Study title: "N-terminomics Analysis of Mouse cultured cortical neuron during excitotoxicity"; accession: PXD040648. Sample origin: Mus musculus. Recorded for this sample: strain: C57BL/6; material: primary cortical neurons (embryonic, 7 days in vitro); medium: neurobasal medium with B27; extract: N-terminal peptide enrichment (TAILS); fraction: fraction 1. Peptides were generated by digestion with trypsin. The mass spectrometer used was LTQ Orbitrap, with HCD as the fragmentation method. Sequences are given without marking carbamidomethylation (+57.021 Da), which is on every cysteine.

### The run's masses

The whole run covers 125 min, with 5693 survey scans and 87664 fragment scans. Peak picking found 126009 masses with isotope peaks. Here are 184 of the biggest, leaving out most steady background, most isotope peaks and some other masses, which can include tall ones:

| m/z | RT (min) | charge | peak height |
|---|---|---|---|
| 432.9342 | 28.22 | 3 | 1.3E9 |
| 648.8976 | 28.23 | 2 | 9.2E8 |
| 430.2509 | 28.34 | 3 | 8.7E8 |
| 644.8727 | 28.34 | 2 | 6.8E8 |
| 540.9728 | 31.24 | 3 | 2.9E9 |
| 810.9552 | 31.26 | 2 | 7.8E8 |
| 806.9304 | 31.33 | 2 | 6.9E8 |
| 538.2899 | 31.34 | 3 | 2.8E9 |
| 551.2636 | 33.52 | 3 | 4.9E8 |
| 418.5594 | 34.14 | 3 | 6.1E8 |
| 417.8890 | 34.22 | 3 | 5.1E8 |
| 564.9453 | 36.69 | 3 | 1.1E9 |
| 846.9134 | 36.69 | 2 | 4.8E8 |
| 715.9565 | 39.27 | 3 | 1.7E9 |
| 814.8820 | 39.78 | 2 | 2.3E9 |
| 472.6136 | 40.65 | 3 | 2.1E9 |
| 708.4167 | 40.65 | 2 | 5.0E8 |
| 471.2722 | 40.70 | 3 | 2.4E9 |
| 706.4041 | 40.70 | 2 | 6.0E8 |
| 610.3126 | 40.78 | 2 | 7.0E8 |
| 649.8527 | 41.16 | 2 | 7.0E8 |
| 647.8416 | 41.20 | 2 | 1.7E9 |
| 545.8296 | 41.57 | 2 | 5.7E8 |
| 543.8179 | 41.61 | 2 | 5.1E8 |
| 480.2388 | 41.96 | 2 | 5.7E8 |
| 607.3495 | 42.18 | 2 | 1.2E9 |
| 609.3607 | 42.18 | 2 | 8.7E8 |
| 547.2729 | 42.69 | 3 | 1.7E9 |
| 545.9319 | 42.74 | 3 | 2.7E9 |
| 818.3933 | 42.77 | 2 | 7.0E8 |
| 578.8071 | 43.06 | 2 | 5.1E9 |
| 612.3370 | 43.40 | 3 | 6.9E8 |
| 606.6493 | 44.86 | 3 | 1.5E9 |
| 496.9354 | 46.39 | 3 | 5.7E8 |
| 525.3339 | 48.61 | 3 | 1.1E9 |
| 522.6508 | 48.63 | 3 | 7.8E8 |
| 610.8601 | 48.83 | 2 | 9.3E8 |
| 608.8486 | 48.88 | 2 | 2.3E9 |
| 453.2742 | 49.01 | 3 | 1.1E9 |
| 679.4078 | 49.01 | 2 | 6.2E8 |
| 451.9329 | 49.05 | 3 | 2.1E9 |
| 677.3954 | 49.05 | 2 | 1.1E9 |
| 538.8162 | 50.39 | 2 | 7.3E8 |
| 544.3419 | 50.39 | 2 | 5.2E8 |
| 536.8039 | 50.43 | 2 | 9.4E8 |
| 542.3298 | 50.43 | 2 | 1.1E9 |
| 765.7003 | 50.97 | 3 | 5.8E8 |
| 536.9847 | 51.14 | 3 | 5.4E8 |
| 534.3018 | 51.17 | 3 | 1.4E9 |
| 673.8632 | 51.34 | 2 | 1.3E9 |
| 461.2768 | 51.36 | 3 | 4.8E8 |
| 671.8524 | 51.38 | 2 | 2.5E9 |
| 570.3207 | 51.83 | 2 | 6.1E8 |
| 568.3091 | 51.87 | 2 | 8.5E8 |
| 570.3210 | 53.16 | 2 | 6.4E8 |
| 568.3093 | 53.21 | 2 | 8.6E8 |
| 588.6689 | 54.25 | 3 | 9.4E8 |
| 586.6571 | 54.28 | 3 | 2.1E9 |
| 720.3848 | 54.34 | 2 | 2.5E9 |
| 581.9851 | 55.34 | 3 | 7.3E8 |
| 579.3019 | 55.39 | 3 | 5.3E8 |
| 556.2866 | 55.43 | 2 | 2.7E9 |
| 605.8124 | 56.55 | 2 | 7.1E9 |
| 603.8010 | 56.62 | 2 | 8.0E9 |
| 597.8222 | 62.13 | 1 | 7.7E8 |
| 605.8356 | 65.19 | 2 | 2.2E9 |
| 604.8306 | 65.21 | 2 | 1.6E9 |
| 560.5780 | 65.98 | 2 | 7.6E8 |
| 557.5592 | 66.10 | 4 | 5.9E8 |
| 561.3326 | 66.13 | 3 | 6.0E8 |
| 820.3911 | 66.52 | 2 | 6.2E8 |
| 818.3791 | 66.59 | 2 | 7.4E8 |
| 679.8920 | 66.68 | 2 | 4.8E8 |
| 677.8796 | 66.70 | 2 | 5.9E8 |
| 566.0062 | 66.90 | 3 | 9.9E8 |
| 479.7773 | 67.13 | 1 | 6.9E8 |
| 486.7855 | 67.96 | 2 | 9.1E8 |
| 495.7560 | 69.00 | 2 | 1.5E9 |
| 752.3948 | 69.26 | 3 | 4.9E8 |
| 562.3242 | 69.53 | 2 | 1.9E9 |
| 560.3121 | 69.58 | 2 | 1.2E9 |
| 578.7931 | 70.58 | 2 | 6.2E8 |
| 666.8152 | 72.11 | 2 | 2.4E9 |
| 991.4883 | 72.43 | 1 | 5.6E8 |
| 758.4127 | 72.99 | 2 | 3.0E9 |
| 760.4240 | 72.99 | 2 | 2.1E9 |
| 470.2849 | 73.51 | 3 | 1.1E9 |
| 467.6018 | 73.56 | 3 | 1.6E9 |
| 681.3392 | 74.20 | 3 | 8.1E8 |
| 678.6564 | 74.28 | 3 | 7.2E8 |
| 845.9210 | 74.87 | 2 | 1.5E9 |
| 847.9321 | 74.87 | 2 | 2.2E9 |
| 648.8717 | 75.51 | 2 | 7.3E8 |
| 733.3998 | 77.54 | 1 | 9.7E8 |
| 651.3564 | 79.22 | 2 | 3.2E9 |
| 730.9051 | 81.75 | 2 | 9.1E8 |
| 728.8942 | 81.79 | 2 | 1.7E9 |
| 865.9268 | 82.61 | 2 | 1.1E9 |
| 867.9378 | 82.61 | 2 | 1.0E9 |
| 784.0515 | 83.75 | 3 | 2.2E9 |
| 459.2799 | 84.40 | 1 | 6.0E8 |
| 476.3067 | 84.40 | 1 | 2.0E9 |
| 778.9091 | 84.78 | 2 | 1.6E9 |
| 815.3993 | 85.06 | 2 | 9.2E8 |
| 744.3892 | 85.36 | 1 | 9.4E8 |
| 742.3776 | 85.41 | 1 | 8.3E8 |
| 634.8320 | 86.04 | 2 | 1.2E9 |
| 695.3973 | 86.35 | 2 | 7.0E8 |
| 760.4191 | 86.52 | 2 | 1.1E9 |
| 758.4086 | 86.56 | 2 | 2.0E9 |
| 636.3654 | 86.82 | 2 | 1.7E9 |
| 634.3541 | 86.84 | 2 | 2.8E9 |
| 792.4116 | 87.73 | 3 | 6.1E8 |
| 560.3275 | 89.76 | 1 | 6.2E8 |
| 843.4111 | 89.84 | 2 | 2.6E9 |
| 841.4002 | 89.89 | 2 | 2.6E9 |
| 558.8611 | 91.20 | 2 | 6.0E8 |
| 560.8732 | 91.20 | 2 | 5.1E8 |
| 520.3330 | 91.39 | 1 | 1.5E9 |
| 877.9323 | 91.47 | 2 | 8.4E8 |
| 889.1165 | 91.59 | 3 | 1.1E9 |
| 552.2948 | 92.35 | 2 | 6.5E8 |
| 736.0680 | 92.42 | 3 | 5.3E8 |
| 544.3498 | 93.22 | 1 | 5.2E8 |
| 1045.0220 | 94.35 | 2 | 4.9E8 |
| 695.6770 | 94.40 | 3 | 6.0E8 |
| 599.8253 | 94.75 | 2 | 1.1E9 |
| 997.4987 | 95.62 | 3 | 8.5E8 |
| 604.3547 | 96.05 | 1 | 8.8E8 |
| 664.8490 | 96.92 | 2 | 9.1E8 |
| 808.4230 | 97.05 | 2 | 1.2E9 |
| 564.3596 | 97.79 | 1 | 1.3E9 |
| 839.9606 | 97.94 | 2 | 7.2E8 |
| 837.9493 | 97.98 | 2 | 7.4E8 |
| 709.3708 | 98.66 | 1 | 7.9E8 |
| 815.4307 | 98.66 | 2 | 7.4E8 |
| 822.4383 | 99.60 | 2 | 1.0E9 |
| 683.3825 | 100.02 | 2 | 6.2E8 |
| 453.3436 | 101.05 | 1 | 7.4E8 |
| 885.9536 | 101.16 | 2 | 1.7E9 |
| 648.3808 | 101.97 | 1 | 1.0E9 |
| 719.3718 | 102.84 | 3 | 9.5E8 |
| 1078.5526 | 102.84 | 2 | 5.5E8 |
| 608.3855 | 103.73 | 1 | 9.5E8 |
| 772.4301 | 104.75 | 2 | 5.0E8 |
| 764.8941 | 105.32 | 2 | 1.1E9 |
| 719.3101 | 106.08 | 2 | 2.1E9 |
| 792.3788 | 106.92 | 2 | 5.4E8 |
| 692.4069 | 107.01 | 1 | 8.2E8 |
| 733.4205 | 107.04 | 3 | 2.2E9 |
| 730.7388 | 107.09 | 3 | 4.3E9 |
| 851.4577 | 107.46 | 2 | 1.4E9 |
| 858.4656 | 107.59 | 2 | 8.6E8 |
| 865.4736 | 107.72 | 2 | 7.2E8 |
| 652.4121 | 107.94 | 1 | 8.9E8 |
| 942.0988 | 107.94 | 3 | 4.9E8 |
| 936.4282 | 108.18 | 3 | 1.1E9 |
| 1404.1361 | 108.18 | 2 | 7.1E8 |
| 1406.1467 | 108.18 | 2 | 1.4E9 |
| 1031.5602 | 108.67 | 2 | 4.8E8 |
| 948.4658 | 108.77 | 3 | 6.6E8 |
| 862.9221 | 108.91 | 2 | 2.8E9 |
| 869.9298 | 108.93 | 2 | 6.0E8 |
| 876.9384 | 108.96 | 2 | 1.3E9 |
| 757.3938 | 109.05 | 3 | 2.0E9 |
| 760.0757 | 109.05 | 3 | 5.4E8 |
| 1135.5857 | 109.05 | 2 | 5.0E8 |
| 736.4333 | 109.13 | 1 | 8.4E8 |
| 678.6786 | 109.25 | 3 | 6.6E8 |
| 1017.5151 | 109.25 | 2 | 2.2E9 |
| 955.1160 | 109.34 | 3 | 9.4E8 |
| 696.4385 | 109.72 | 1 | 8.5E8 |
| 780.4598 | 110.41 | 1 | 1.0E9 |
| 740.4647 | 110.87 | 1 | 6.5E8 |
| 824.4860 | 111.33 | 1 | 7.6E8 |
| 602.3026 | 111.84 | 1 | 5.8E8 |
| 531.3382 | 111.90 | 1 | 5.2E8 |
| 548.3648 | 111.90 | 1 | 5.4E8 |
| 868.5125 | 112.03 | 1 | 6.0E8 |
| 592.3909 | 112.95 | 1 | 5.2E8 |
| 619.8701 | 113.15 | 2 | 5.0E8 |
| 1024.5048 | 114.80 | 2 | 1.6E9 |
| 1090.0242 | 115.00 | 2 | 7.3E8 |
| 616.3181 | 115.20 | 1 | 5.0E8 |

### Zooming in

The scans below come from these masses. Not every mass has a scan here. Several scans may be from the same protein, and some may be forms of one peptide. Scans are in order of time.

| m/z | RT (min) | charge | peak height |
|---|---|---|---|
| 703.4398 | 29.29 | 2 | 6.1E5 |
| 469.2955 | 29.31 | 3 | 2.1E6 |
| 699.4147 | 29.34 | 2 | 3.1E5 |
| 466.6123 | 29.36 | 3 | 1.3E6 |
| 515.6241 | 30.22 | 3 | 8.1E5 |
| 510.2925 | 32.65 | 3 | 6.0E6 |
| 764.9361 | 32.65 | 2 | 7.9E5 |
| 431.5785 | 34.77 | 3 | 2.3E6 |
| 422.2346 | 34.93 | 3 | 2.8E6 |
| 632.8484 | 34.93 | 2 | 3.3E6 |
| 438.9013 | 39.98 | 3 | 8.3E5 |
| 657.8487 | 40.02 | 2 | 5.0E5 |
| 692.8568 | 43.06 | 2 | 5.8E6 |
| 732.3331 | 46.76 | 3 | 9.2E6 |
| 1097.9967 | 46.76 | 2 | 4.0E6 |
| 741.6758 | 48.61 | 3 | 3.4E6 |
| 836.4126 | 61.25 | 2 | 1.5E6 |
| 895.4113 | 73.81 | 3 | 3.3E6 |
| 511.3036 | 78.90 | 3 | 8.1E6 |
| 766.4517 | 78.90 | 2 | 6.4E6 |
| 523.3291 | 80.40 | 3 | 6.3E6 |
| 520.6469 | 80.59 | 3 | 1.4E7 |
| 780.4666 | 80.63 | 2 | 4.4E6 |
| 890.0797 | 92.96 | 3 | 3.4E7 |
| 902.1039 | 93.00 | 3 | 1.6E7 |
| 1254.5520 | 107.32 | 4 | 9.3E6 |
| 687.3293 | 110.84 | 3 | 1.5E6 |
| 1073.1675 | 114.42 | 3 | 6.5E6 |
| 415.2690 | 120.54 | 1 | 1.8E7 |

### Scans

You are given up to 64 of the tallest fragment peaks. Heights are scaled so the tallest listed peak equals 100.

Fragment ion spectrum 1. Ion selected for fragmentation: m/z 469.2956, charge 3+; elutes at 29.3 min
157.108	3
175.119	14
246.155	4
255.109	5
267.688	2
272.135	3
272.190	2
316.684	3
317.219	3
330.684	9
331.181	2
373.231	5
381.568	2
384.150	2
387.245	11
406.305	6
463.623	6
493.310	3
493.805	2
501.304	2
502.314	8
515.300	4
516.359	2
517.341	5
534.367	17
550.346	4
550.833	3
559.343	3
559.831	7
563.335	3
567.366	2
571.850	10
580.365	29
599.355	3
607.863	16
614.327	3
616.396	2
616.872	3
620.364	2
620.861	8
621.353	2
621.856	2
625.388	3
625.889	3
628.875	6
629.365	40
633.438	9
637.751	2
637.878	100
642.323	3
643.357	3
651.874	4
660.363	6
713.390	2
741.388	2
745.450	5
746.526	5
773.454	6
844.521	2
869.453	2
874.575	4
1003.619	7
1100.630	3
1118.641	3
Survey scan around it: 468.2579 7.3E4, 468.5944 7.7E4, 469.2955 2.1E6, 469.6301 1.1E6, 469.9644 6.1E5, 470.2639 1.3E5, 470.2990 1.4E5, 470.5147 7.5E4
Fragment matches:
y1: 175.119
y2: 246.155
y3: 406.305
y4: 534.367
y4(2+): 267.688
y5: 633.438
y5(2+): 317.219
y6: 746.526
y7: 874.575
y8: 1003.619
y8(2+): 502.314
y9(2+): 580.365
y9(3+): 387.245
y10(2+): 637.878
b5: 660.363
b5(2+): 330.684
b6: 773.454
y1-H2O: 157.108
y4-H2O: 516.359
y4-NH3: 517.341
y5-NH3: 616.396
y8-H2O(2+): 493.310
y8-NH3(2+): 493.805
y10-H2O(2+): 628.875
y10-NH3(2+): 629.365
b9-H2O(2+): 571.850
b10-NH3(2+): 607.863
a6: 745.450
p-NH3(3+): 463.623
int DR: 272.135
Match: [Dimethyl:2H(4)]-VDREQLVQK[Dimethyl:2H(4)]AR (confidence 90%)
From: 14-3-3 protein gamma (Ywhag, P61982)

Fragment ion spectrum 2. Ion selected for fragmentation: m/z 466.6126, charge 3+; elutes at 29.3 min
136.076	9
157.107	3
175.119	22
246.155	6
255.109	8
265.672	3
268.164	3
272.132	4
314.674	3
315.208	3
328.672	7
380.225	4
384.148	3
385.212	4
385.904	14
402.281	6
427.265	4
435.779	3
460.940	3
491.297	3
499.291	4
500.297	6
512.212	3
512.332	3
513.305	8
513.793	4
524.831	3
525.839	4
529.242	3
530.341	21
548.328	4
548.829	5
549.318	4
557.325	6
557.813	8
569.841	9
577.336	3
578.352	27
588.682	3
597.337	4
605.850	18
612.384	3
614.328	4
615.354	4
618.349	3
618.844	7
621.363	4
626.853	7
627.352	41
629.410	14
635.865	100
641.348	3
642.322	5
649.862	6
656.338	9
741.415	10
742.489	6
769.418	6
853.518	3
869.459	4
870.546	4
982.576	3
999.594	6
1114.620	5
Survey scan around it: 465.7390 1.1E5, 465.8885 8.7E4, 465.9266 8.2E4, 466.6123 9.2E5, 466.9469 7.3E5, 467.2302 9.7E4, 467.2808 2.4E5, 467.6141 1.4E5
Fragment matches:
y1: 175.119
y2: 246.155
y3: 402.281
y4: 530.341
y4(2+): 265.672
y5: 629.410
y5(2+): 315.208
y6: 742.489
y7: 870.546
y7(2+): 435.779
y8: 999.594
y8(2+): 500.297
y9(2+): 578.352
y9(3+): 385.904
y10(2+): 635.865
b5: 656.338
b5(2+): 328.672
b6: 769.418
b6(2+): 385.212
y1-H2O: 157.107
y4-H2O: 512.332
y4-NH3: 513.305
y5-NH3: 612.384
y7-NH3: 853.518
y7-NH3(2+): 427.265
y8-NH3: 982.576
y8-H2O(2+): 491.297
y9-NH3(2+): 569.841
y10-H2O(2+): 626.853
y10-NH3(2+): 627.352
p-NH3(3+): 460.940
int DR: 272.132
Match: [Dimethyl]-VDREQLVQK[Dimethyl]AR (confidence 90%)
From: 14-3-3 protein gamma (Ywhag, P61982)

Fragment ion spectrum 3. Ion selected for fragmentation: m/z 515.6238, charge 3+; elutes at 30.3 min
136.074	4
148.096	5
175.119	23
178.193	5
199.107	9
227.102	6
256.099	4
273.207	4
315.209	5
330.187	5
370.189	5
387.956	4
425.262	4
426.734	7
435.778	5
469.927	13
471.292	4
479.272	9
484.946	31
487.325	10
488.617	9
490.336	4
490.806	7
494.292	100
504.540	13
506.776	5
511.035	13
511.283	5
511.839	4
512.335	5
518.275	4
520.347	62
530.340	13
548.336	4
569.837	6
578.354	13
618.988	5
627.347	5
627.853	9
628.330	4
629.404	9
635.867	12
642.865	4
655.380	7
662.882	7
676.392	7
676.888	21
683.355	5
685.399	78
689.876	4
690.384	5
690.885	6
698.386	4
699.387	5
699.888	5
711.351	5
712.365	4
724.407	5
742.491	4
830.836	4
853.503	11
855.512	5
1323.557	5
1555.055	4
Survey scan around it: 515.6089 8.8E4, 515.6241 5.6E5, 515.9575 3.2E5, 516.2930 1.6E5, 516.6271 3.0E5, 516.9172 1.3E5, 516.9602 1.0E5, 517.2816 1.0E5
Against scan 2, this peptide measures about 147.03 Da heavier. Recurring here: scan 2's y1, y4, y5, y5(2+), y6, y7(2+), y9(2+) and y10(2+).
Fragment matches:
y1: 175.119
y4: 530.340
y5: 629.404
y5(2+): 315.209
y6: 742.491
y7(2+): 435.778
y9(2+): 578.354
y10(2+): 635.867
y11(2+): 685.399
y9-NH3(2+): 569.837
y10-NH3(2+): 627.347
y11-H2O(2+): 676.392
y11-NH3(2+): 676.888
p-CH4SO(3+): 494.292
Match: [Dimethyl]-M[Oxidation]VDREQLVQK[Dimethyl]AR (confidence 90%)
From: 14-3-3 protein gamma (Ywhag, P61982)

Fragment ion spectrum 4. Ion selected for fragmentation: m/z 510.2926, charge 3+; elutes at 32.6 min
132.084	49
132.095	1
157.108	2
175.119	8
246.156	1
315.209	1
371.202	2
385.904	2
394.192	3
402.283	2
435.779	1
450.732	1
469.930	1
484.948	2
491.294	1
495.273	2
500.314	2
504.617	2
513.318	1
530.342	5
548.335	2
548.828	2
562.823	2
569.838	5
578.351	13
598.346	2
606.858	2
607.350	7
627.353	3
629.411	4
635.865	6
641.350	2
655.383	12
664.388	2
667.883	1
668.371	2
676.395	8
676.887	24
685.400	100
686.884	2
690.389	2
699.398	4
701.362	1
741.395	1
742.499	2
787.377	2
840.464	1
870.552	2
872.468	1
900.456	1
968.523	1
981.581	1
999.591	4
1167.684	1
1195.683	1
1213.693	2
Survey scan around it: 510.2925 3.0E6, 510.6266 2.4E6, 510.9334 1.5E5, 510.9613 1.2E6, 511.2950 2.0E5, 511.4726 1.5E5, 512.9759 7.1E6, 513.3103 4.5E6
Relative to scan 3, this peptide measures about 15.99 Da lighter. The peaks in common include that scan's y4, y5, y5(2+), y6, y7(2+), y9(2+), y10(2+) and y11(2+).
Fragment matches:
y1: 175.119
y2: 246.156
y3: 402.283
y4: 530.342
y5: 629.411
y5(2+): 315.209
y6: 742.499
y7: 870.552
y7(2+): 435.779
y8: 999.591
y9(2+): 578.351
y9(3+): 385.904
y10(2+): 635.865
y11(2+): 685.400
b6: 787.377
b6(2+): 394.192
b7: 900.456
b7(2+): 450.732
y1-H2O: 157.108
y4-NH3: 513.318
y8-H2O: 981.581
y8-H2O(2+): 491.294
y9-NH3(2+): 569.838
y10-NH3(2+): 627.353
y11-H2O(2+): 676.395
y11-NH3(2+): 676.887
a1: 132.084
a7: 872.468
p-NH3(3+): 504.617
int VDR: 371.202
Match: [Dimethyl]-MVDREQLVQK[Dimethyl]AR (confidence 90%)
From: 14-3-3 protein gamma (Ywhag, P61982)

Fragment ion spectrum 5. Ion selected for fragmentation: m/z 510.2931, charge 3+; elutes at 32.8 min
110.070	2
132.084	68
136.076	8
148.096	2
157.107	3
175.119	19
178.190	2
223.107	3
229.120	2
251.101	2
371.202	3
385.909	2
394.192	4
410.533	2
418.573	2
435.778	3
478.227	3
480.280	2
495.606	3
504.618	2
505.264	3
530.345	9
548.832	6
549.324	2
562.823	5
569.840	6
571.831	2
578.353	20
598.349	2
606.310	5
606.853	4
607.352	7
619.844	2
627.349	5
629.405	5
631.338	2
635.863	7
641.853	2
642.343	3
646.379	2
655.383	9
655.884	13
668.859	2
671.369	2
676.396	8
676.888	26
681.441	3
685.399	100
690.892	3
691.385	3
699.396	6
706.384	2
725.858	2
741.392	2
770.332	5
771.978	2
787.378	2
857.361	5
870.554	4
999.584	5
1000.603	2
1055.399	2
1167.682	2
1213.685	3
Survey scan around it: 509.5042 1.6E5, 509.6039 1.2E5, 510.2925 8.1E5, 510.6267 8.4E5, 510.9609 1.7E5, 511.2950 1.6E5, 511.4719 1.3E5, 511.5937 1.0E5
The same precursor as scan 4 and at about the same time. Shared peaks include that scan's y4, y5, y7, y7(2+), y8, y9(2+), y10(2+) and y11(2+).
Fragment matches:
y1: 175.119
y4: 530.345
y5: 629.405
y7: 870.554
y7(2+): 435.778
y8: 999.584
y9(2+): 578.353
y10(2+): 635.863
y11(2+): 685.399
b6: 787.378
b6(2+): 394.192
y1-H2O: 157.107
y9-NH3(2+): 569.840
y10-NH3(2+): 627.349
y11-H2O(2+): 676.396
y11-NH3(2+): 676.888
a1: 132.084
p-NH3(3+): 504.618
int VDR: 371.202
Match: [Dimethyl]-MVDREQLVQK[Dimethyl]AR (confidence 90%)
From: 14-3-3 protein gamma (Ywhag, P61982)

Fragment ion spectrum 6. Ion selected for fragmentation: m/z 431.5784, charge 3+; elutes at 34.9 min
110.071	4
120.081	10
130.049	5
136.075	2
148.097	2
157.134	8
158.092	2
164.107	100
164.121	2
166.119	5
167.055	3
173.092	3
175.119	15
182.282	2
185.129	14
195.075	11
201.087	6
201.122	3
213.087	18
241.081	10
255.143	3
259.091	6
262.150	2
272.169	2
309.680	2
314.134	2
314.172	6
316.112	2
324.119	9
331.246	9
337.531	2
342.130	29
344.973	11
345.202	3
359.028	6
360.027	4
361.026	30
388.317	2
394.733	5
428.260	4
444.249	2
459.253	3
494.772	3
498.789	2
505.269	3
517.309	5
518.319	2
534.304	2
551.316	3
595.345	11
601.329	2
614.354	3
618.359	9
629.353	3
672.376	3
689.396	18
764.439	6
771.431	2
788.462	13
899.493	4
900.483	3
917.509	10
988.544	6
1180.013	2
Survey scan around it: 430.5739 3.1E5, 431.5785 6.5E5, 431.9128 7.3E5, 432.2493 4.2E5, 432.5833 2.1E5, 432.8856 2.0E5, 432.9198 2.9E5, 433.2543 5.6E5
Fragment matches:
y1: 175.119
y2: 331.246
y4: 517.309
y5: 618.359
y5(2+): 309.680
y6: 689.396
y6(2+): 345.202
y7: 788.462
y7(2+): 394.733
y8: 917.509
y8(2+): 459.253
y9: 988.544
y9(2+): 494.772
y10(2+): 551.316
b4: 505.269
y1-NH3: 158.092
y5-NH3: 601.329
y6-NH3: 672.376
y7-NH3: 771.431
y8-H2O: 899.493
y8-NH3: 900.483
a1: 164.107
int LA-CO: 157.134
int AT: 173.092
int LA: 185.129
int AE: 201.087
int LAE: 314.172
Y immonium: 136.075
Match: [Dimethyl]-YLAEVATGEK[Dimethyl]R (confidence 90%)
From: 14-3-3 protein gamma (Ywhag, P61982)

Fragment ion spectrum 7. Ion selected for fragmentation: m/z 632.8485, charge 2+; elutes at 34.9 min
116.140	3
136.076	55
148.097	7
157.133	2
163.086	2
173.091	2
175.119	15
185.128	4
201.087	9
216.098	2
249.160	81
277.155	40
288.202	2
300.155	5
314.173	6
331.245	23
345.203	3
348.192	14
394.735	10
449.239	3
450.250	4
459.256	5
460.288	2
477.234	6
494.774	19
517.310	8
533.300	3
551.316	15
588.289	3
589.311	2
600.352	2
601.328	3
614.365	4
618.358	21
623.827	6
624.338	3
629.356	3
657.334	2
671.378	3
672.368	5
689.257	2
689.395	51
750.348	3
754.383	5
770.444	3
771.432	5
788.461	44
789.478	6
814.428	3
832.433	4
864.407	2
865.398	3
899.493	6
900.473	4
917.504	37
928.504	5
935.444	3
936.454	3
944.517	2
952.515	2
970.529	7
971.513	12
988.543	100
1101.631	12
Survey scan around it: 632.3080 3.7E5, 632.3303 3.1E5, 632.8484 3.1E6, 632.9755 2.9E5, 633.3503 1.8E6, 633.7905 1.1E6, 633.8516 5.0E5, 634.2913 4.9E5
Relative to scan 6, this peptide measures about 28.03 Da lighter. The peaks in common include that scan's y6(2+), y7, y7(2+), y8, y8(2+), y9, y9(2+) and y10(2+). Shifted by that mass: scan 6's b4 to 477.234.
Fragment matches:
y1: 175.119
y2: 331.245
y3: 460.288
y4: 517.310
y5: 618.358
y6: 689.395
y6(2+): 345.203
y7: 788.461
y7(2+): 394.735
y8: 917.504
y8(2+): 459.256
y9: 988.543
y9(2+): 494.774
y10: 1101.631
y10(2+): 551.316
b2: 277.155
b3: 348.192
b4: 477.234
y5-H2O: 600.352
y5-NH3: 601.328
y6-H2O: 671.378
y6-NH3: 672.368
y7-NH3: 771.432
y8-H2O: 899.493
y8-NH3: 900.473
y8-H2O(2+): 450.250
y9-H2O: 970.529
y9-NH3: 971.513
a2: 249.160
a4: 449.239
p-NH3(2+): 624.338
int LA-CO: 157.133
int AT: 173.091
int LA: 185.128
int AE: 201.087
int AEV: 300.155
int LAE: 314.173
Y immonium: 136.076
Match: YLAEVATGEK[Dimethyl]R (confidence 90%)
From: 14-3-3 protein gamma (Ywhag, P61982)

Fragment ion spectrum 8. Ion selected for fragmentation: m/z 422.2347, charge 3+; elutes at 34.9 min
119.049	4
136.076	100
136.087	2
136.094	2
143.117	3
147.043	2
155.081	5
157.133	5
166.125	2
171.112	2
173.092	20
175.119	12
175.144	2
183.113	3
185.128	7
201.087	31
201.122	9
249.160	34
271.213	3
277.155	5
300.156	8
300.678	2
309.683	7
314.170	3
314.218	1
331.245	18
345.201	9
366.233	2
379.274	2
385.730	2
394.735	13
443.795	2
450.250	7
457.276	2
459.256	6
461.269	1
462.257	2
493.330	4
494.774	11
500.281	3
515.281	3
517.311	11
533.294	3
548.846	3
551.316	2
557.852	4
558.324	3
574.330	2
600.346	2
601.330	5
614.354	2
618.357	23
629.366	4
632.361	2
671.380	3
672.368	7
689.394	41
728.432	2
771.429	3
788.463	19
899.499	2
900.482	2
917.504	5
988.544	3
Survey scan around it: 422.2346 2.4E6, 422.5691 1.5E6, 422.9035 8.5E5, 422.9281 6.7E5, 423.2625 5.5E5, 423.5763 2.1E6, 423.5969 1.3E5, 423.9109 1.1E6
The same neutral mass as scan 7, at another charge and at about the same time. Recurring here: scan 7's y6(2+), y7, y7(2+), y8, y8(2+), y9, y9(2+) and y10(2+).
Fragment matches:
y1: 175.119
y2: 331.245
y2(2+): 166.125
y4: 517.311
y5: 618.357
y5(2+): 309.683
y6: 689.394
y6(2+): 345.201
y7: 788.463
y7(2+): 394.735
y8: 917.504
y8(2+): 459.256
y9: 988.544
y9(2+): 494.774
y10(2+): 551.316
b2: 277.155
y2-NH3: 314.218
y4-NH3: 500.281
y5-H2O: 600.346
y5-NH3: 601.330
y5-H2O(2+): 300.678
y6-H2O: 671.380
y6-NH3: 672.368
y7-NH3: 771.429
y7-H2O(2+): 385.730
y8-H2O: 899.499
y8-NH3: 900.482
y8-H2O(2+): 450.250
a2: 249.160
int VA-CO: 143.117
int AT-H2O: 155.081
int LA-CO: 157.133
int VA: 171.112
int AT: 173.092
int LA: 185.128
int AE: 201.087
int AEV: 300.156
int LAE: 314.170
Y immonium: 136.076
Match: YLAEVATGEK[Dimethyl]R (confidence 90%)
From: 14-3-3 protein gamma (Ywhag, P61982)

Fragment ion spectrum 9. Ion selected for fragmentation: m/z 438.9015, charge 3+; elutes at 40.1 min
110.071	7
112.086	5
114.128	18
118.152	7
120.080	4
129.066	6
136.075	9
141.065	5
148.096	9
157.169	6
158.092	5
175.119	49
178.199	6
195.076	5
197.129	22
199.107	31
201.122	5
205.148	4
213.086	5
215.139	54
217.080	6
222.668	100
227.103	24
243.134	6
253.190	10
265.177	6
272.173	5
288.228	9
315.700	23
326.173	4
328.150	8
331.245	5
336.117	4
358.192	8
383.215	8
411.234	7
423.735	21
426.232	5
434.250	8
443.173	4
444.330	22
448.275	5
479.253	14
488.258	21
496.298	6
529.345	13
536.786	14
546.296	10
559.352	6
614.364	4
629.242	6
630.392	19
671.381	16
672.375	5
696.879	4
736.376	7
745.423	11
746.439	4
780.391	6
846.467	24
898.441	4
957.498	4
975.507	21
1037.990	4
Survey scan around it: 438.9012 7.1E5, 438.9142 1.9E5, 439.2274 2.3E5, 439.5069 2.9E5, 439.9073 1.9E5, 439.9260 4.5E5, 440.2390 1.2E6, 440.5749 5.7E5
Fragment matches:
y1: 175.119
y2: 331.245
y3: 444.330
y3(2+): 222.668
y4: 559.352
y5: 630.392
y5(2+): 315.700
y6: 745.423
y7: 846.467
y7(2+): 423.735
y8: 975.507
y8(2+): 488.258
y9(2+): 536.786
y9(3+): 358.192
b2: 243.134
y1-NH3: 158.092
y8-H2O: 957.498
y8-H2O(2+): 479.253
a2: 215.139
int PE-CO: 199.107
int TD: 217.080
int PE: 227.103
int PET: 328.150
int PETDAD: 629.242
R-NH3 immonium: 112.086
Match: ELPETDADLK[Dimethyl]R (confidence 90%)
From: Histone PARylation factor 1 (Hpf1, Q8CFE2)

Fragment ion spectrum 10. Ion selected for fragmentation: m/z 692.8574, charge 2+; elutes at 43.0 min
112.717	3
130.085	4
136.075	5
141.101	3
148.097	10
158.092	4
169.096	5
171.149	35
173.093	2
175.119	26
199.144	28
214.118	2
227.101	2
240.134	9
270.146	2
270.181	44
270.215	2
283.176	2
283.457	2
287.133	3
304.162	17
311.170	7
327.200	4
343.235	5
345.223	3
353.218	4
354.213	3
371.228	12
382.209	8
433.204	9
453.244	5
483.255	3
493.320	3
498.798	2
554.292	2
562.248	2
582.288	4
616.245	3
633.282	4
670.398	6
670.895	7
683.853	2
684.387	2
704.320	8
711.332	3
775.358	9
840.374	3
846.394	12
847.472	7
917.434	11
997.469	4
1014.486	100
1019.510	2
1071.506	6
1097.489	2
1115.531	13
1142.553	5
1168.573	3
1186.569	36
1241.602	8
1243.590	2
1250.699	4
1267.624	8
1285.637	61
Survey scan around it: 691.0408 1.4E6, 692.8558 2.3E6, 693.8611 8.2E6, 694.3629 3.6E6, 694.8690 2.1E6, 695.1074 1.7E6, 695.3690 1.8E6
Fragment matches:
y1: 175.119
y2: 304.162
y3: 433.204
y4: 562.248
y5: 633.282
y6: 704.320
y7: 775.358
y8: 846.394
y9: 917.434
y10: 1014.486
y11: 1115.531
y12: 1186.569
y13: 1285.637
b2: 199.144
b3: 270.181
b4: 371.228
y1-NH3: 158.092
y2-NH3: 287.133
y13-H2O: 1267.624
b4-H2O: 353.218
a2: 171.149
a4: 343.235
p-H2O(2+): 683.853
int PA-CO: 141.101
int PA: 169.096
int AT: 173.093
int AAA: 214.118
int PAA: 240.134
int ATP: 270.146
int PAAA: 311.170
int PAAAA: 382.209
int PAAAAA: 453.244
Match: [Dimethyl]-AVATPAAAAAEEER (confidence 90%)
From: Large neutral amino acids transporter small subunit 1 (Slc7a5, Q9Z127)

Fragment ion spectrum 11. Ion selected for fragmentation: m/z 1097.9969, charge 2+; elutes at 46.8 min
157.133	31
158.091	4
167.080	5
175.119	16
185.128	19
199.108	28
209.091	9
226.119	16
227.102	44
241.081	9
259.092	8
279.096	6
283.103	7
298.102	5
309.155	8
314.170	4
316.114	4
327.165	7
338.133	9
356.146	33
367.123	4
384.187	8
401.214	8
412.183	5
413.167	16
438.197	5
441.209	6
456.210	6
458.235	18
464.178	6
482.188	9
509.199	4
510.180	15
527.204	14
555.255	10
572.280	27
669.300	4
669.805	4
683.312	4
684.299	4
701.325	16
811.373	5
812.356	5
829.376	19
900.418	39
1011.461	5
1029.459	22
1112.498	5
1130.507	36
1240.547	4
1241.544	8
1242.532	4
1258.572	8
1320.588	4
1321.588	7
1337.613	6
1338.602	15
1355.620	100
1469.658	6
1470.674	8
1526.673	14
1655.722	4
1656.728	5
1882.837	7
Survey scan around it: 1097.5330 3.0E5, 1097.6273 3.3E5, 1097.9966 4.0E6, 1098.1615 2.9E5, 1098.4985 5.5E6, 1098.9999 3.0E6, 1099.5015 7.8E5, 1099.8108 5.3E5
Fragment matches:
y1: 175.119
y3: 401.214
y4: 458.235
y5: 572.280
y6: 701.325
y7: 829.376
y8: 900.418
y9: 1029.459
y10: 1130.507
y11: 1258.572
y12: 1355.620
y13: 1469.658
y14: 1526.673
y15: 1655.722
b2: 185.128
b3: 314.170
b6: 669.300
y1-NH3: 158.091
y3-NH3: 384.187
y4-NH3: 441.209
y5-NH3: 555.255
y6-H2O: 683.312
y6-NH3: 684.299
y7-H2O: 811.373
y7-NH3: 812.356
y9-H2O: 1011.461
y10-H2O: 1112.498
y11-H2O: 1240.547
y11-NH3: 1241.544
y12-H2O: 1337.613
y12-NH3: 1338.602
y12-NH3(2+): 669.805
a2: 157.133
int EP-CO: 199.108
int EP-H2O: 209.091
int PQ: 226.119
int EP: 227.102
int EE-H2O: 241.081
int EE: 259.092
int EEG-H2O: 298.102
int PQT-H2O: 309.155
int EEG: 316.114
int PQT: 327.165
int EPE-H2O: 338.133
int EPE: 356.146
int PEEG: 413.167
int PQTE: 456.210
y13+i: 1470.674
y15+i: 1656.728
Match: ALEPEEGNPQTEAQENGPER (confidence 99%)
From: 17S U2 SnRNP complex component HTATSF1 (Htatsf1, Q8BGC0)

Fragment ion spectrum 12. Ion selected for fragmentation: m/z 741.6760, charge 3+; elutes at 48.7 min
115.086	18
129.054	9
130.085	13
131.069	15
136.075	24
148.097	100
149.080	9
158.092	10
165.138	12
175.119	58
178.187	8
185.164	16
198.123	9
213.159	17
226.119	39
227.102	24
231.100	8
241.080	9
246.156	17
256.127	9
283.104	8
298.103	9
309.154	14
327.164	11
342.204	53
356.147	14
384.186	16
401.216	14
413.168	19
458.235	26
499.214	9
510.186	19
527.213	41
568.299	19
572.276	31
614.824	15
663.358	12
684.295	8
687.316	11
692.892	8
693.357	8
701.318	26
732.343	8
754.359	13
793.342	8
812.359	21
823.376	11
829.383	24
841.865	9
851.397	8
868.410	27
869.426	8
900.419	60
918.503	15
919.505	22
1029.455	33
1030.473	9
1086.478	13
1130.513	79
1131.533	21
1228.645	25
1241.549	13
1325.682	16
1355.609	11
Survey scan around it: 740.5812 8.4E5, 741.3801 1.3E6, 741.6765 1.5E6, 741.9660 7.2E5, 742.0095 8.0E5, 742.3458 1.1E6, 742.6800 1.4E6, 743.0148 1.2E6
Relative to scan 11, this peptide measures about 28.03 Da heavier. The peaks in common include that scan's y4, y5, y6, y7, y8, y9, y10 and y12. Moved by the same mass: that scan's b2 to 213.159, b3 to 342.204.
Fragment matches:
y1: 175.119
y3: 401.216
y4: 458.235
y5: 572.276
y6: 701.318
y7: 829.383
y8: 900.419
y9: 1029.455
y10: 1130.513
y12: 1355.609
b2: 213.159
b3: 342.204
b5: 568.299
b7: 754.359
b8: 868.410
y1-NH3: 158.092
y3-NH3: 384.186
y6-NH3: 684.295
y7-NH3: 812.359
y11-NH3: 1241.549
a2: 185.164
int PQ-CO: 198.123
int PQ: 226.119
int EP: 227.102
int TE: 231.100
int PQT-H2O: 309.154
int PQT: 327.164
int EPE: 356.147
int PEEG: 413.168
int PEEGN: 527.213
Match: [Dimethyl]-ALEPEEGNPQTEAQENGPER (confidence 90%)
From: 17S U2 SnRNP complex component HTATSF1 (Htatsf1, Q8BGC0)

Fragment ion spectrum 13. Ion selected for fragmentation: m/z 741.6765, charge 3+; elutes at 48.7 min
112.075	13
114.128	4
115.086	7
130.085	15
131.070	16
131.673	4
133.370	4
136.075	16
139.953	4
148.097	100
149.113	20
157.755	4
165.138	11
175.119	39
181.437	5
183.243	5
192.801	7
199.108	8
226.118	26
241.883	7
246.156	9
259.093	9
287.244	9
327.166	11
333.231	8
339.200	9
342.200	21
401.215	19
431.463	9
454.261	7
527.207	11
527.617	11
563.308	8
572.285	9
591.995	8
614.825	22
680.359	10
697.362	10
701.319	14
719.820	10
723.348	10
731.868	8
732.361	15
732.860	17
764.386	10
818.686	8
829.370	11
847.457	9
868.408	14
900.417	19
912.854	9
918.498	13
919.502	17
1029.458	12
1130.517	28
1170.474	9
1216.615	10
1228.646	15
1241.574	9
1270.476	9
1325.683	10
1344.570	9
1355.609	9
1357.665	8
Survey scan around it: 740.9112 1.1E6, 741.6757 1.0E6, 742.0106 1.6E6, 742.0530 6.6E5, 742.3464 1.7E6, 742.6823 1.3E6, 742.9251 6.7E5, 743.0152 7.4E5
The same precursor as scan 12 and at about the same time. Recurring here: that scan's y3, y5, y6, y7, y8, y9, y10 and y12.
Fragment matches:
y1: 175.119
y3: 401.215
y5: 572.285
y6: 701.319
y7: 829.370
y8: 900.417
y9: 1029.458
y10: 1130.517
y12: 1355.609
b3: 342.200
b8: 868.408
int PQT: 327.166
int PEEGN: 527.207
Match: [Dimethyl]-ALEPEEGNPQTEAQENGPER (confidence 90%)
From: 17S U2 SnRNP complex component HTATSF1 (Htatsf1, Q8BGC0)

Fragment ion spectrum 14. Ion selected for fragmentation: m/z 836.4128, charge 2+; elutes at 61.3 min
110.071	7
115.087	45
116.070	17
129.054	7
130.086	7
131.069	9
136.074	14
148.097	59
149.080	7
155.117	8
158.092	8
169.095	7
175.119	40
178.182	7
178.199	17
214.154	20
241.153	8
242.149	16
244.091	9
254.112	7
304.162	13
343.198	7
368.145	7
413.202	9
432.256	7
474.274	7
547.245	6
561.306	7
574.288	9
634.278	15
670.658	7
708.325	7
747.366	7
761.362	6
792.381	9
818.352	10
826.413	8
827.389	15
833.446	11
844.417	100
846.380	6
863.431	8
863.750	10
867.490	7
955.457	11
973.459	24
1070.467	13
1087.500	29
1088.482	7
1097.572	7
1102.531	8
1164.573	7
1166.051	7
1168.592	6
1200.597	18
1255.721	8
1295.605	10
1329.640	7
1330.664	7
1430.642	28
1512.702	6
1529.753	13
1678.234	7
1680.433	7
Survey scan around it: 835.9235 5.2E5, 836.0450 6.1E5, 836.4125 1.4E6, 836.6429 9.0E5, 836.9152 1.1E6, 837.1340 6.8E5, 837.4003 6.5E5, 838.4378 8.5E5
Fragment matches:
y1: 175.119
y2: 304.162
y4: 547.245
y5: 634.278
y6: 747.366
y7: 844.417
y8: 973.459
y9: 1087.500
y10: 1200.597
y11: 1329.640
y13: 1529.753
b2: 242.149
b3: 343.198
y1-NH3: 158.092
y7-H2O: 826.413
y7-NH3: 827.389
y8-H2O: 955.457
y9-NH3: 1070.467
y13-NH3: 1512.702
a1: 115.087
a2: 214.154
int NE: 244.091
Match: [Dimethyl]-NVTELNEPLSNEER (confidence 90%)
From: 14-3-3 protein gamma (Ywhag, P61982)

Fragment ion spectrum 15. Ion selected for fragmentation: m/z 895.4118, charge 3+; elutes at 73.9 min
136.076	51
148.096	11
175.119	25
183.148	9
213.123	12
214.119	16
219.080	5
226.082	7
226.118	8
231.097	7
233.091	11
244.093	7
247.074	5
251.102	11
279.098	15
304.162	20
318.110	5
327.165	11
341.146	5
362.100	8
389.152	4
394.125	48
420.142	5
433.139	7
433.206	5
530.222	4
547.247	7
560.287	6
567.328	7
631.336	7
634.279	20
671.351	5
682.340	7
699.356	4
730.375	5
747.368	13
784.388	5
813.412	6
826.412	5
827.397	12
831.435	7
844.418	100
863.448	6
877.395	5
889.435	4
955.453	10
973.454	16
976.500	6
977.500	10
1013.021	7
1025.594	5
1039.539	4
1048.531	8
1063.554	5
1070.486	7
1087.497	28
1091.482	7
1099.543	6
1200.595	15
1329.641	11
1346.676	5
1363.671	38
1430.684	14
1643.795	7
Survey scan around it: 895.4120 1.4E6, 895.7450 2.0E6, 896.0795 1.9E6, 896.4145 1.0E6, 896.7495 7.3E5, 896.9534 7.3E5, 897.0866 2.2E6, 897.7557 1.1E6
Fragment matches: none
Match: unassigned

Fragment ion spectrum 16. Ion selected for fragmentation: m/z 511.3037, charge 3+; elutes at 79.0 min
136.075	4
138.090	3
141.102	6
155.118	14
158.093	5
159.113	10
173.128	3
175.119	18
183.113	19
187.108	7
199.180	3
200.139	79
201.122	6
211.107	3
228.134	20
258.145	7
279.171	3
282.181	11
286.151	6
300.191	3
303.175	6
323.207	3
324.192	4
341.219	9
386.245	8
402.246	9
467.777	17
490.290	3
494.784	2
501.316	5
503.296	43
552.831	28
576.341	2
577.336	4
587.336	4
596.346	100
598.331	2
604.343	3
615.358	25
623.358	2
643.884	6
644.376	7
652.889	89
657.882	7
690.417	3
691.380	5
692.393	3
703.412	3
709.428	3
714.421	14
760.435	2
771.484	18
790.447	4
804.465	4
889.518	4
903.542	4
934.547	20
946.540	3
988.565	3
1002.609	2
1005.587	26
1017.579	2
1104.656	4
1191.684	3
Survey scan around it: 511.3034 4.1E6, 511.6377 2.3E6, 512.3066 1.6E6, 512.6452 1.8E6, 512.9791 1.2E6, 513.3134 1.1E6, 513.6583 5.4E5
Fragment matches:
y1: 175.119
y3: 303.175
y4: 402.246
y5: 501.316
y6: 615.358
y7: 771.484
y7(2+): 386.245
y8: 934.547
y8(2+): 467.777
y9: 1005.587
y9(2+): 503.296
y10: 1104.656
y10(2+): 552.831
y11: 1191.684
y11(2+): 596.346
y12(2+): 652.889
y13(2+): 709.428
b2: 228.134
b3: 341.219
y1-NH3: 158.093
y3-NH3: 286.151
y6-NH3: 598.331
y9-NH3: 988.565
y9-NH3(2+): 494.784
y11-H2O(2+): 587.336
y12-NH3(2+): 644.376
b2-NH3: 211.107
b3-H2O: 323.207
b3-NH3: 324.192
a2: 200.139
int SV-CO: 159.113
int LS-CO: 173.128
int LS-H2O: 183.113
int SV: 187.108
int LS: 201.122
int SVA: 258.145
int LSV-H2O: 282.181
int LSV: 300.191
Y immonium: 136.075
Match: NLLSVAYK[Dimethyl]NVVGAR (confidence 90%)
From: 14-3-3 protein gamma (Ywhag, P61982) (or a close relative)

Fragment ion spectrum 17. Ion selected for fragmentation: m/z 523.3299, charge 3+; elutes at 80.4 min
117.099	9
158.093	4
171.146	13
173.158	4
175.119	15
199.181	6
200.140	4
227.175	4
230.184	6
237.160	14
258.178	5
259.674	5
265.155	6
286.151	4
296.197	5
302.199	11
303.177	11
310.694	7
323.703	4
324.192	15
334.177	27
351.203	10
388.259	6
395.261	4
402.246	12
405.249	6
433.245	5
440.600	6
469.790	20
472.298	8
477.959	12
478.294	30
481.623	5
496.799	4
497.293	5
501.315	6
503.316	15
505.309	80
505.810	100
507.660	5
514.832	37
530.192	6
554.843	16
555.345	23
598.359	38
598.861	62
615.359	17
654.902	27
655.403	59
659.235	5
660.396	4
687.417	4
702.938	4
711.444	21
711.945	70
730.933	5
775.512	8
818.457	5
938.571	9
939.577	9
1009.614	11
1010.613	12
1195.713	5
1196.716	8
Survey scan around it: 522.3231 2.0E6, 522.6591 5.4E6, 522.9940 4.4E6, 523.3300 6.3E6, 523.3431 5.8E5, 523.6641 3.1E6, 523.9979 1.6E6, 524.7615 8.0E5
Relative to scan 16, the neutral mass is about 36.08 Da heavier. Recurring here: scan 16's y1, y3, y4, y5 and y6.
Fragment matches:
y1: 175.119
y3: 303.177
y4: 402.246
y5: 501.315
y6: 615.359
y7: 775.512
y7(2+): 388.259
y8: 938.571
y8(2+): 469.790
y9: 1009.614
y9(2+): 505.309
y10(2+): 554.843
y11: 1195.713
y11(2+): 598.359
y12(2+): 654.902
y13(2+): 711.444
y1-NH3: 158.093
y3-NH3: 286.151
y9-NH3(2+): 496.799
int VAY: 334.177
int AYK[Dimethyl:2H(4)]: 395.261
y9(2+)+i: 505.810
y10(2+)+i: 555.345
y8+i: 939.577
y9+i: 1010.613
Match: [Dimethyl:2H(4)]-NLLSVAYK[Dimethyl:2H(4)]NVVGAR (confidence 90%)
From: 14-3-3 protein gamma (Ywhag, P61982) (or a close relative)

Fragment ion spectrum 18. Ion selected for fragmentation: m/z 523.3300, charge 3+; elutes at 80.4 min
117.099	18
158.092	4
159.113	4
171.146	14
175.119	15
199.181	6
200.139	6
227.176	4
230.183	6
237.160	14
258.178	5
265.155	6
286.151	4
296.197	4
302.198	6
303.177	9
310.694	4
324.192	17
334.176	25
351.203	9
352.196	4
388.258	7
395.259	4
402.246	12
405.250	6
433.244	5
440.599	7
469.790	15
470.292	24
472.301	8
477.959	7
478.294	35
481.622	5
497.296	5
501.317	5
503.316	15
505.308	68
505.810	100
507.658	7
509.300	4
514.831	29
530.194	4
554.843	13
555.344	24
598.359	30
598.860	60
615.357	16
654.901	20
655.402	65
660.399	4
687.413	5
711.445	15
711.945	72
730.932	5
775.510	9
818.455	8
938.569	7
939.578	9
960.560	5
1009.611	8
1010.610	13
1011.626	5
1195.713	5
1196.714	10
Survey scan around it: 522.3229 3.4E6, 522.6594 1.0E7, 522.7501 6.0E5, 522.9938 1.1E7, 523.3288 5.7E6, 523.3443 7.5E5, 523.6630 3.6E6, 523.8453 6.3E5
Same precursor as scan 17 and at about the same time. Recurring here: that scan's y8(2+), y9, y9(2+), y10(2+), y11, y11(2+), y12(2+) and y13(2+).
Fragment matches:
y1: 175.119
y3: 303.177
y4: 402.246
y5: 501.317
y6: 615.357
y7: 775.510
y7(2+): 388.258
y8: 938.569
y8(2+): 469.790
y9: 1009.611
y9(2+): 505.308
y10(2+): 554.843
y11: 1195.713
y11(2+): 598.359
y12(2+): 654.901
y13(2+): 711.445
y1-NH3: 158.092
y3-NH3: 286.151
int VAY: 334.176
int AYK[Dimethyl:2H(4)]: 395.259
int AYK[Dimethyl:2H(4)]N: 509.300
Match: [Dimethyl:2H(4)]-NLLSVAYK[Dimethyl:2H(4)]NVVGAR (confidence 90%)
From: 14-3-3 protein gamma (Ywhag, P61982) (or a close relative)

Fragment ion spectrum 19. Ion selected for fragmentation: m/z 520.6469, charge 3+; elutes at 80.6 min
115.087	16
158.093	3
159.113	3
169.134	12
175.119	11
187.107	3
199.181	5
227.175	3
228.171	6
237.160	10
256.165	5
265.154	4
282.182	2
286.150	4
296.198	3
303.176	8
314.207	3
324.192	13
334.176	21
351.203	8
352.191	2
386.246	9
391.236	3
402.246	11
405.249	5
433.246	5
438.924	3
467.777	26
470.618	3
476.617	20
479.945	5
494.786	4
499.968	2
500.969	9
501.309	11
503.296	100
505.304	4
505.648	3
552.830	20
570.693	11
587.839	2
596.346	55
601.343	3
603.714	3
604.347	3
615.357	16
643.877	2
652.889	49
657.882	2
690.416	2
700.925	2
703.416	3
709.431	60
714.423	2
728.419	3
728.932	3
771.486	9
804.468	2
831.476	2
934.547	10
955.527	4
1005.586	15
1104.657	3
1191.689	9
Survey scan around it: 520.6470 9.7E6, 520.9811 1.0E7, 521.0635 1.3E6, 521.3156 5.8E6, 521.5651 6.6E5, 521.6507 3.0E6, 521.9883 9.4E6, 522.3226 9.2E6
Compared with scan 16, this peptide measures about 28.03 Da heavier. Shared peaks include that scan's y9, y9(2+), y10, y10(2+), y11, y11(2+), y12(2+) and y13(2+). Shifted by that mass: that scan's b2 to 256.165.
Fragment matches:
y1: 175.119
y3: 303.176
y4: 402.246
y6: 615.357
y7: 771.486
y7(2+): 386.246
y8: 934.547
y8(2+): 467.777
y9: 1005.586
y9(2+): 503.296
y10: 1104.657
y10(2+): 552.830
y11: 1191.689
y11(2+): 596.346
y12(2+): 652.889
y13(2+): 709.431
b2: 256.165
y1-NH3: 158.093
y3-NH3: 286.150
y9-NH3(2+): 494.786
y12-H2O(2+): 643.877
a1: 115.087
a2: 228.171
int SV-CO: 159.113
int SV: 187.107
int LL-CO: 199.181
int LL: 227.175
int LLS-H2O: 296.198
int LLS: 314.207
int VAY: 334.176
int AYK[Dimethyl]: 391.236
Match: [Dimethyl]-NLLSVAYK[Dimethyl]NVVGAR (confidence 90%)
From: 14-3-3 protein gamma (Ywhag, P61982) (or a close relative)

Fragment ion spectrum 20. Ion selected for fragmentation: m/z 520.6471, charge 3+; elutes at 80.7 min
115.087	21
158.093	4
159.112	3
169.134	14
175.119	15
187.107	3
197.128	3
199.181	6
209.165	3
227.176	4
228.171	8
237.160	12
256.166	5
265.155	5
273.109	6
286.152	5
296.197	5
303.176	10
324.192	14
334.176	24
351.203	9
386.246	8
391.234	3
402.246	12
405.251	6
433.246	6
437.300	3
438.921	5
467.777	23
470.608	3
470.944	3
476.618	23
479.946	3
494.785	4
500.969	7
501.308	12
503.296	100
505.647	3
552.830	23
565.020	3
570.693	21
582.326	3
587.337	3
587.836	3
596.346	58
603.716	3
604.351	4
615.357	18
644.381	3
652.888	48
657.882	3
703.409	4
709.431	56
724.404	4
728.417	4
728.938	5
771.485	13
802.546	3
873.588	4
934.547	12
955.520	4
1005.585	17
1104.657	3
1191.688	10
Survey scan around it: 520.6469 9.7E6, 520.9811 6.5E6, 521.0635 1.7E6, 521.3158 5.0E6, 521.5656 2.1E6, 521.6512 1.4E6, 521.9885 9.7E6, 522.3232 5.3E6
The same precursor as scan 19 and at about the same time. Recurring here: that scan's y9, y9(2+), y10, y10(2+), y11, y11(2+), y12(2+) and y13(2+).
Fragment matches:
y1: 175.119
y3: 303.176
y4: 402.246
y6: 615.357
y7: 771.485
y7(2+): 386.246
y8: 934.547
y8(2+): 467.777
y9: 1005.585
y9(2+): 503.296
y10: 1104.657
y10(2+): 552.830
y11: 1191.688
y11(2+): 596.346
y12(2+): 652.888
y13(2+): 709.431
b2: 256.166
y1-NH3: 158.093
y3-NH3: 286.152
y9-NH3(2+): 494.785
y11-H2O(2+): 587.337
y11-NH3(2+): 587.836
y12-NH3(2+): 644.381
a1: 115.087
a2: 228.171
int SV-CO: 159.112
int SV: 187.107
int LL-CO: 199.181
int LL: 227.176
int VAY: 334.176
int AYK[Dimethyl]: 391.234
Match: [Dimethyl]-NLLSVAYK[Dimethyl]NVVGAR (confidence 90%)
From: 14-3-3 protein gamma (Ywhag, P61982) (or a close relative)

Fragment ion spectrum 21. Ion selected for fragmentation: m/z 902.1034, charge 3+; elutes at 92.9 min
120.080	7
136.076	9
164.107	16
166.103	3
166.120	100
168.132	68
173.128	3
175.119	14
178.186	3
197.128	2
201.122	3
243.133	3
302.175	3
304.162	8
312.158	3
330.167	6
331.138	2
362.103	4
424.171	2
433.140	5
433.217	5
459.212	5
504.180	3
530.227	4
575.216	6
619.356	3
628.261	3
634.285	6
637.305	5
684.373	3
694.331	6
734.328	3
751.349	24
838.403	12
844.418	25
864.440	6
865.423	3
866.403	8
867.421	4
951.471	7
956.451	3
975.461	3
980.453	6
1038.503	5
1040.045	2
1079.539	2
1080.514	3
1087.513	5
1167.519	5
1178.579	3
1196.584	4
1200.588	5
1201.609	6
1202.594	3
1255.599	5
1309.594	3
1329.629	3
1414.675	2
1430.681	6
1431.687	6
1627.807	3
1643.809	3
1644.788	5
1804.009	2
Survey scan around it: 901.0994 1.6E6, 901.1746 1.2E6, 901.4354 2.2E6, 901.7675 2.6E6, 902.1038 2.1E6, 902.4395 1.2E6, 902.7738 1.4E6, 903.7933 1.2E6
Compared with scan 14, this peptide measures about 1032.48 Da heavier. Shared peaks include that scan's y1, y2, y5, y7, y9, y10 and y11.
Fragment matches:
y1: 175.119
y2: 304.162
y5: 634.285
y7: 844.418
y9: 1087.513
y10: 1200.588
y11: 1329.629
y12: 1430.681
b5: 628.261
b19(2+): 1079.539
y4-NH3: 530.227
a1: 168.132
int VTE-H2O: 312.158
int VTE: 330.167
int DDM: 362.103
int DDMA: 433.140
Y immonium: 136.076
y12+i: 1431.687
Match: [Dimethyl:2H(4)]-YDDMAAAMK[Dimethyl:2H(4)]NVTELNEPLSNEER (confidence 90%)
From: 14-3-3 protein gamma (Ywhag, P61982)

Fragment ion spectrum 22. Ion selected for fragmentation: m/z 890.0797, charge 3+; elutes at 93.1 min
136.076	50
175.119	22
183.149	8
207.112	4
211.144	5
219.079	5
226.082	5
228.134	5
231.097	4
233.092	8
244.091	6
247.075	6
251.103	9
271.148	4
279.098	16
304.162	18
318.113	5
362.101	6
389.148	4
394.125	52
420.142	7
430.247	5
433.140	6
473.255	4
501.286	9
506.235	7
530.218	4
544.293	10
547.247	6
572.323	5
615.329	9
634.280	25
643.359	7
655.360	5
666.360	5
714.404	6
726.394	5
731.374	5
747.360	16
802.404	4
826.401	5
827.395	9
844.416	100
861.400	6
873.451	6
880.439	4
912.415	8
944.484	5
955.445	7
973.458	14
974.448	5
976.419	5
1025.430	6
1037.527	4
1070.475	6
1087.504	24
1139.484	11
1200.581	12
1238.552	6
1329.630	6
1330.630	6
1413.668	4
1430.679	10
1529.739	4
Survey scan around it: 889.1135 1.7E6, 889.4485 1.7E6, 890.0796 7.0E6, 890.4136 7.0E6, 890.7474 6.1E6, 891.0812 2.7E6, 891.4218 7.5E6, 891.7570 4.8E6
Against scan 14, this peptide measures about 996.41 Da heavier. Recurring here: scan 14's y5, y6, y7, y8, y9, y10, y11 and y13. Moved by the same mass: scan 14's b2 to 1238.552 (b11 here).
Fragment matches:
y1: 175.119
y2: 304.162
y4: 547.247
y5: 634.280
y6: 747.360
y7: 844.416
y8: 973.458
y9: 1087.504
y10: 1200.581
y11: 1329.630
y12: 1430.679
y13: 1529.739
b2: 279.098
b3: 394.125
b9: 1025.430
b10: 1139.484
b11: 1238.552
y4-NH3: 530.218
y7-H2O: 826.401
y7-NH3: 827.395
y8-H2O: 955.445
y9-NH3: 1070.475
a2: 251.103
int PL-CO: 183.149
int PL: 211.144
int DM-CO: 219.079
int NE-H2O: 226.082
int LN: 228.134
int TE: 231.097
int NE: 244.091
int DM: 247.075
int DMA: 318.113
int DDM: 362.101
int DMAA: 389.148
int AAMK[Dimethyl]: 430.247
int DDMA: 433.140
int AMK[Dimethyl]N: 473.255
int MK[Dimethyl]NV: 501.286
Y immonium: 136.076
y11+i: 1330.630
Match: YDDMAAAMK[Dimethyl]NVTELNEPLSNEER (confidence 80%) / another sequence or form (confidence 20%)
From: 14-3-3 protein gamma (Ywhag, P61982), if the peptide is right

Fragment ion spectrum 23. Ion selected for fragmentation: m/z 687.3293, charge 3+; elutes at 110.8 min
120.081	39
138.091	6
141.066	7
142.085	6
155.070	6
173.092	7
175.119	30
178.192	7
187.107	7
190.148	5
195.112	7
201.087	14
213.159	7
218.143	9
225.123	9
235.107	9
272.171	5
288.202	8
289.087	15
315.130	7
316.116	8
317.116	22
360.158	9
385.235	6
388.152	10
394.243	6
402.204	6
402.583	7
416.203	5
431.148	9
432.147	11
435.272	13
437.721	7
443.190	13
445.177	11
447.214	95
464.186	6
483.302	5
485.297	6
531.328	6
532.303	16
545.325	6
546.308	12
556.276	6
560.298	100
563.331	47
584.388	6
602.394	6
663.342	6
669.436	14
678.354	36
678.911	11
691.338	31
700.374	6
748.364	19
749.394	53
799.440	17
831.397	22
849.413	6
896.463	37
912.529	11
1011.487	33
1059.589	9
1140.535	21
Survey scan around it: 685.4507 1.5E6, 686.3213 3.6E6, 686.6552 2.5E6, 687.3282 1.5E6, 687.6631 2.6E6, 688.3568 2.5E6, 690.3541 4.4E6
Fragment matches:
y1: 175.119
y2: 288.202
y3: 435.272
y4: 563.331
y5: 678.354
y6: 749.394
y7: 896.463
y8: 1011.487
y9: 1140.535
b2: 218.143
b4: 447.214
b5: 560.298
b6: 691.338
b7: 748.364
b8: 849.413
y4-NH3: 546.308
b8-H2O: 831.397
a2: 190.148
a5: 532.303
a6: 663.342
int TA: 173.092
int AE: 201.087
int ADQ: 315.130
int AED: 316.116
int DLM: 360.158
F immonium: 120.081
Match: [Dimethyl:2H(4)]-GQNDLMGTAEDFADQFLR (confidence 90%)
From: Surfeit locus protein 4 (Surf4, Q64310)

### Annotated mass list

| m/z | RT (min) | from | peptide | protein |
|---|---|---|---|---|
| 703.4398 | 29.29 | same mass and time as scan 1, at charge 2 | [Dimethyl:2H(4)]-VDREQLVQK[Dimethyl:2H(4)]AR | Ywhag |
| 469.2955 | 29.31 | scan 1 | [Dimethyl:2H(4)]-VDREQLVQK[Dimethyl:2H(4)]AR | Ywhag |
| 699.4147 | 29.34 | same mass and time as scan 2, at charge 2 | [Dimethyl]-VDREQLVQK[Dimethyl]AR | Ywhag |
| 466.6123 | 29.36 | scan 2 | [Dimethyl]-VDREQLVQK[Dimethyl]AR | Ywhag |
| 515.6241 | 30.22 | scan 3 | [Dimethyl]-M[Oxidation]VDREQLVQK[Dimethyl]AR | Ywhag |
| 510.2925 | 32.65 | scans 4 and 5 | [Dimethyl]-MVDREQLVQK[Dimethyl]AR | Ywhag |
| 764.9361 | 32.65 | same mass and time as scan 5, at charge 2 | [Dimethyl]-MVDREQLVQK[Dimethyl]AR | Ywhag |
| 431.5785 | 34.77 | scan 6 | [Dimethyl]-YLAEVATGEK[Dimethyl]R | Ywhag |
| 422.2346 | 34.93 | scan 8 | YLAEVATGEK[Dimethyl]R | Ywhag |
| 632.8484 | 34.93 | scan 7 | YLAEVATGEK[Dimethyl]R | Ywhag |
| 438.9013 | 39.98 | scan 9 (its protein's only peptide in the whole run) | ELPETDADLK[Dimethyl]R | Hpf1 (rests on one peptide) |
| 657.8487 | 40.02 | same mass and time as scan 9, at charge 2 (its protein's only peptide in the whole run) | ELPETDADLK[Dimethyl]R | Hpf1 (rests on one peptide) |
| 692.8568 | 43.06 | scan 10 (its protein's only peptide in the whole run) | [Dimethyl]-AVATPAAAAAEEER | Slc7a5 (rests on one peptide) |
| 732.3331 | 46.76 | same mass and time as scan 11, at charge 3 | ALEPEEGNPQTEAQENGPER | Htatsf1 |
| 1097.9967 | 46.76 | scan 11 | ALEPEEGNPQTEAQENGPER | Htatsf1 |
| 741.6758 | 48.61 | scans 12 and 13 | [Dimethyl]-ALEPEEGNPQTEAQENGPER | Htatsf1 |
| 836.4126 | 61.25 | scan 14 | [Dimethyl]-NVTELNEPLSNEER | Ywhag |
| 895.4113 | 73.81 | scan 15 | not assigned | - |
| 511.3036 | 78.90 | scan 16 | NLLSVAYK[Dimethyl]NVVGAR | Ywhag (or a close relative) |
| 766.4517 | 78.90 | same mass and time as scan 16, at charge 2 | NLLSVAYK[Dimethyl]NVVGAR | Ywhag (or a close relative) |
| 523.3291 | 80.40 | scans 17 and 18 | [Dimethyl:2H(4)]-NLLSVAYK[Dimethyl:2H(4)]NVVGAR | Ywhag (or a close relative) |
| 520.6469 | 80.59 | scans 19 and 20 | [Dimethyl]-NLLSVAYK[Dimethyl]NVVGAR | Ywhag (or a close relative) |
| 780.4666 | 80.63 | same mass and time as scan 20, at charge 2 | [Dimethyl]-NLLSVAYK[Dimethyl]NVVGAR | Ywhag (or a close relative) |
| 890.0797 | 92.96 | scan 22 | YDDMAAAMK[Dimethyl]NVTELNEPLSNEER (uncertain) | Ywhag, if the peptide is right |
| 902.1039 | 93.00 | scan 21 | [Dimethyl:2H(4)]-YDDMAAAMK[Dimethyl:2H(4)]NVTELNEPLSNEER | Ywhag |
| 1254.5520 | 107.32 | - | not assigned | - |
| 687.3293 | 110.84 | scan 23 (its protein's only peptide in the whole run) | [Dimethyl:2H(4)]-GQNDLMGTAEDFADQFLR | Surf4 (rests on one peptide) |
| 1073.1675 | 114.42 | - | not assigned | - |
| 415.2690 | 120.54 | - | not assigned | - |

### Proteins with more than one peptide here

- Scans 1, 2, 3, 4, 5, 6, 7, 8, 14, 16, 17, 18, 19, 20 and 21: 6 peptides of 14-3-3 protein gamma (Ywhag, P61982). These scans cover residues 1-12, 20-56 and 133-143 of its 247 residues. 1 of the peptides could also come from a close relative. Scan 22 may belong here too.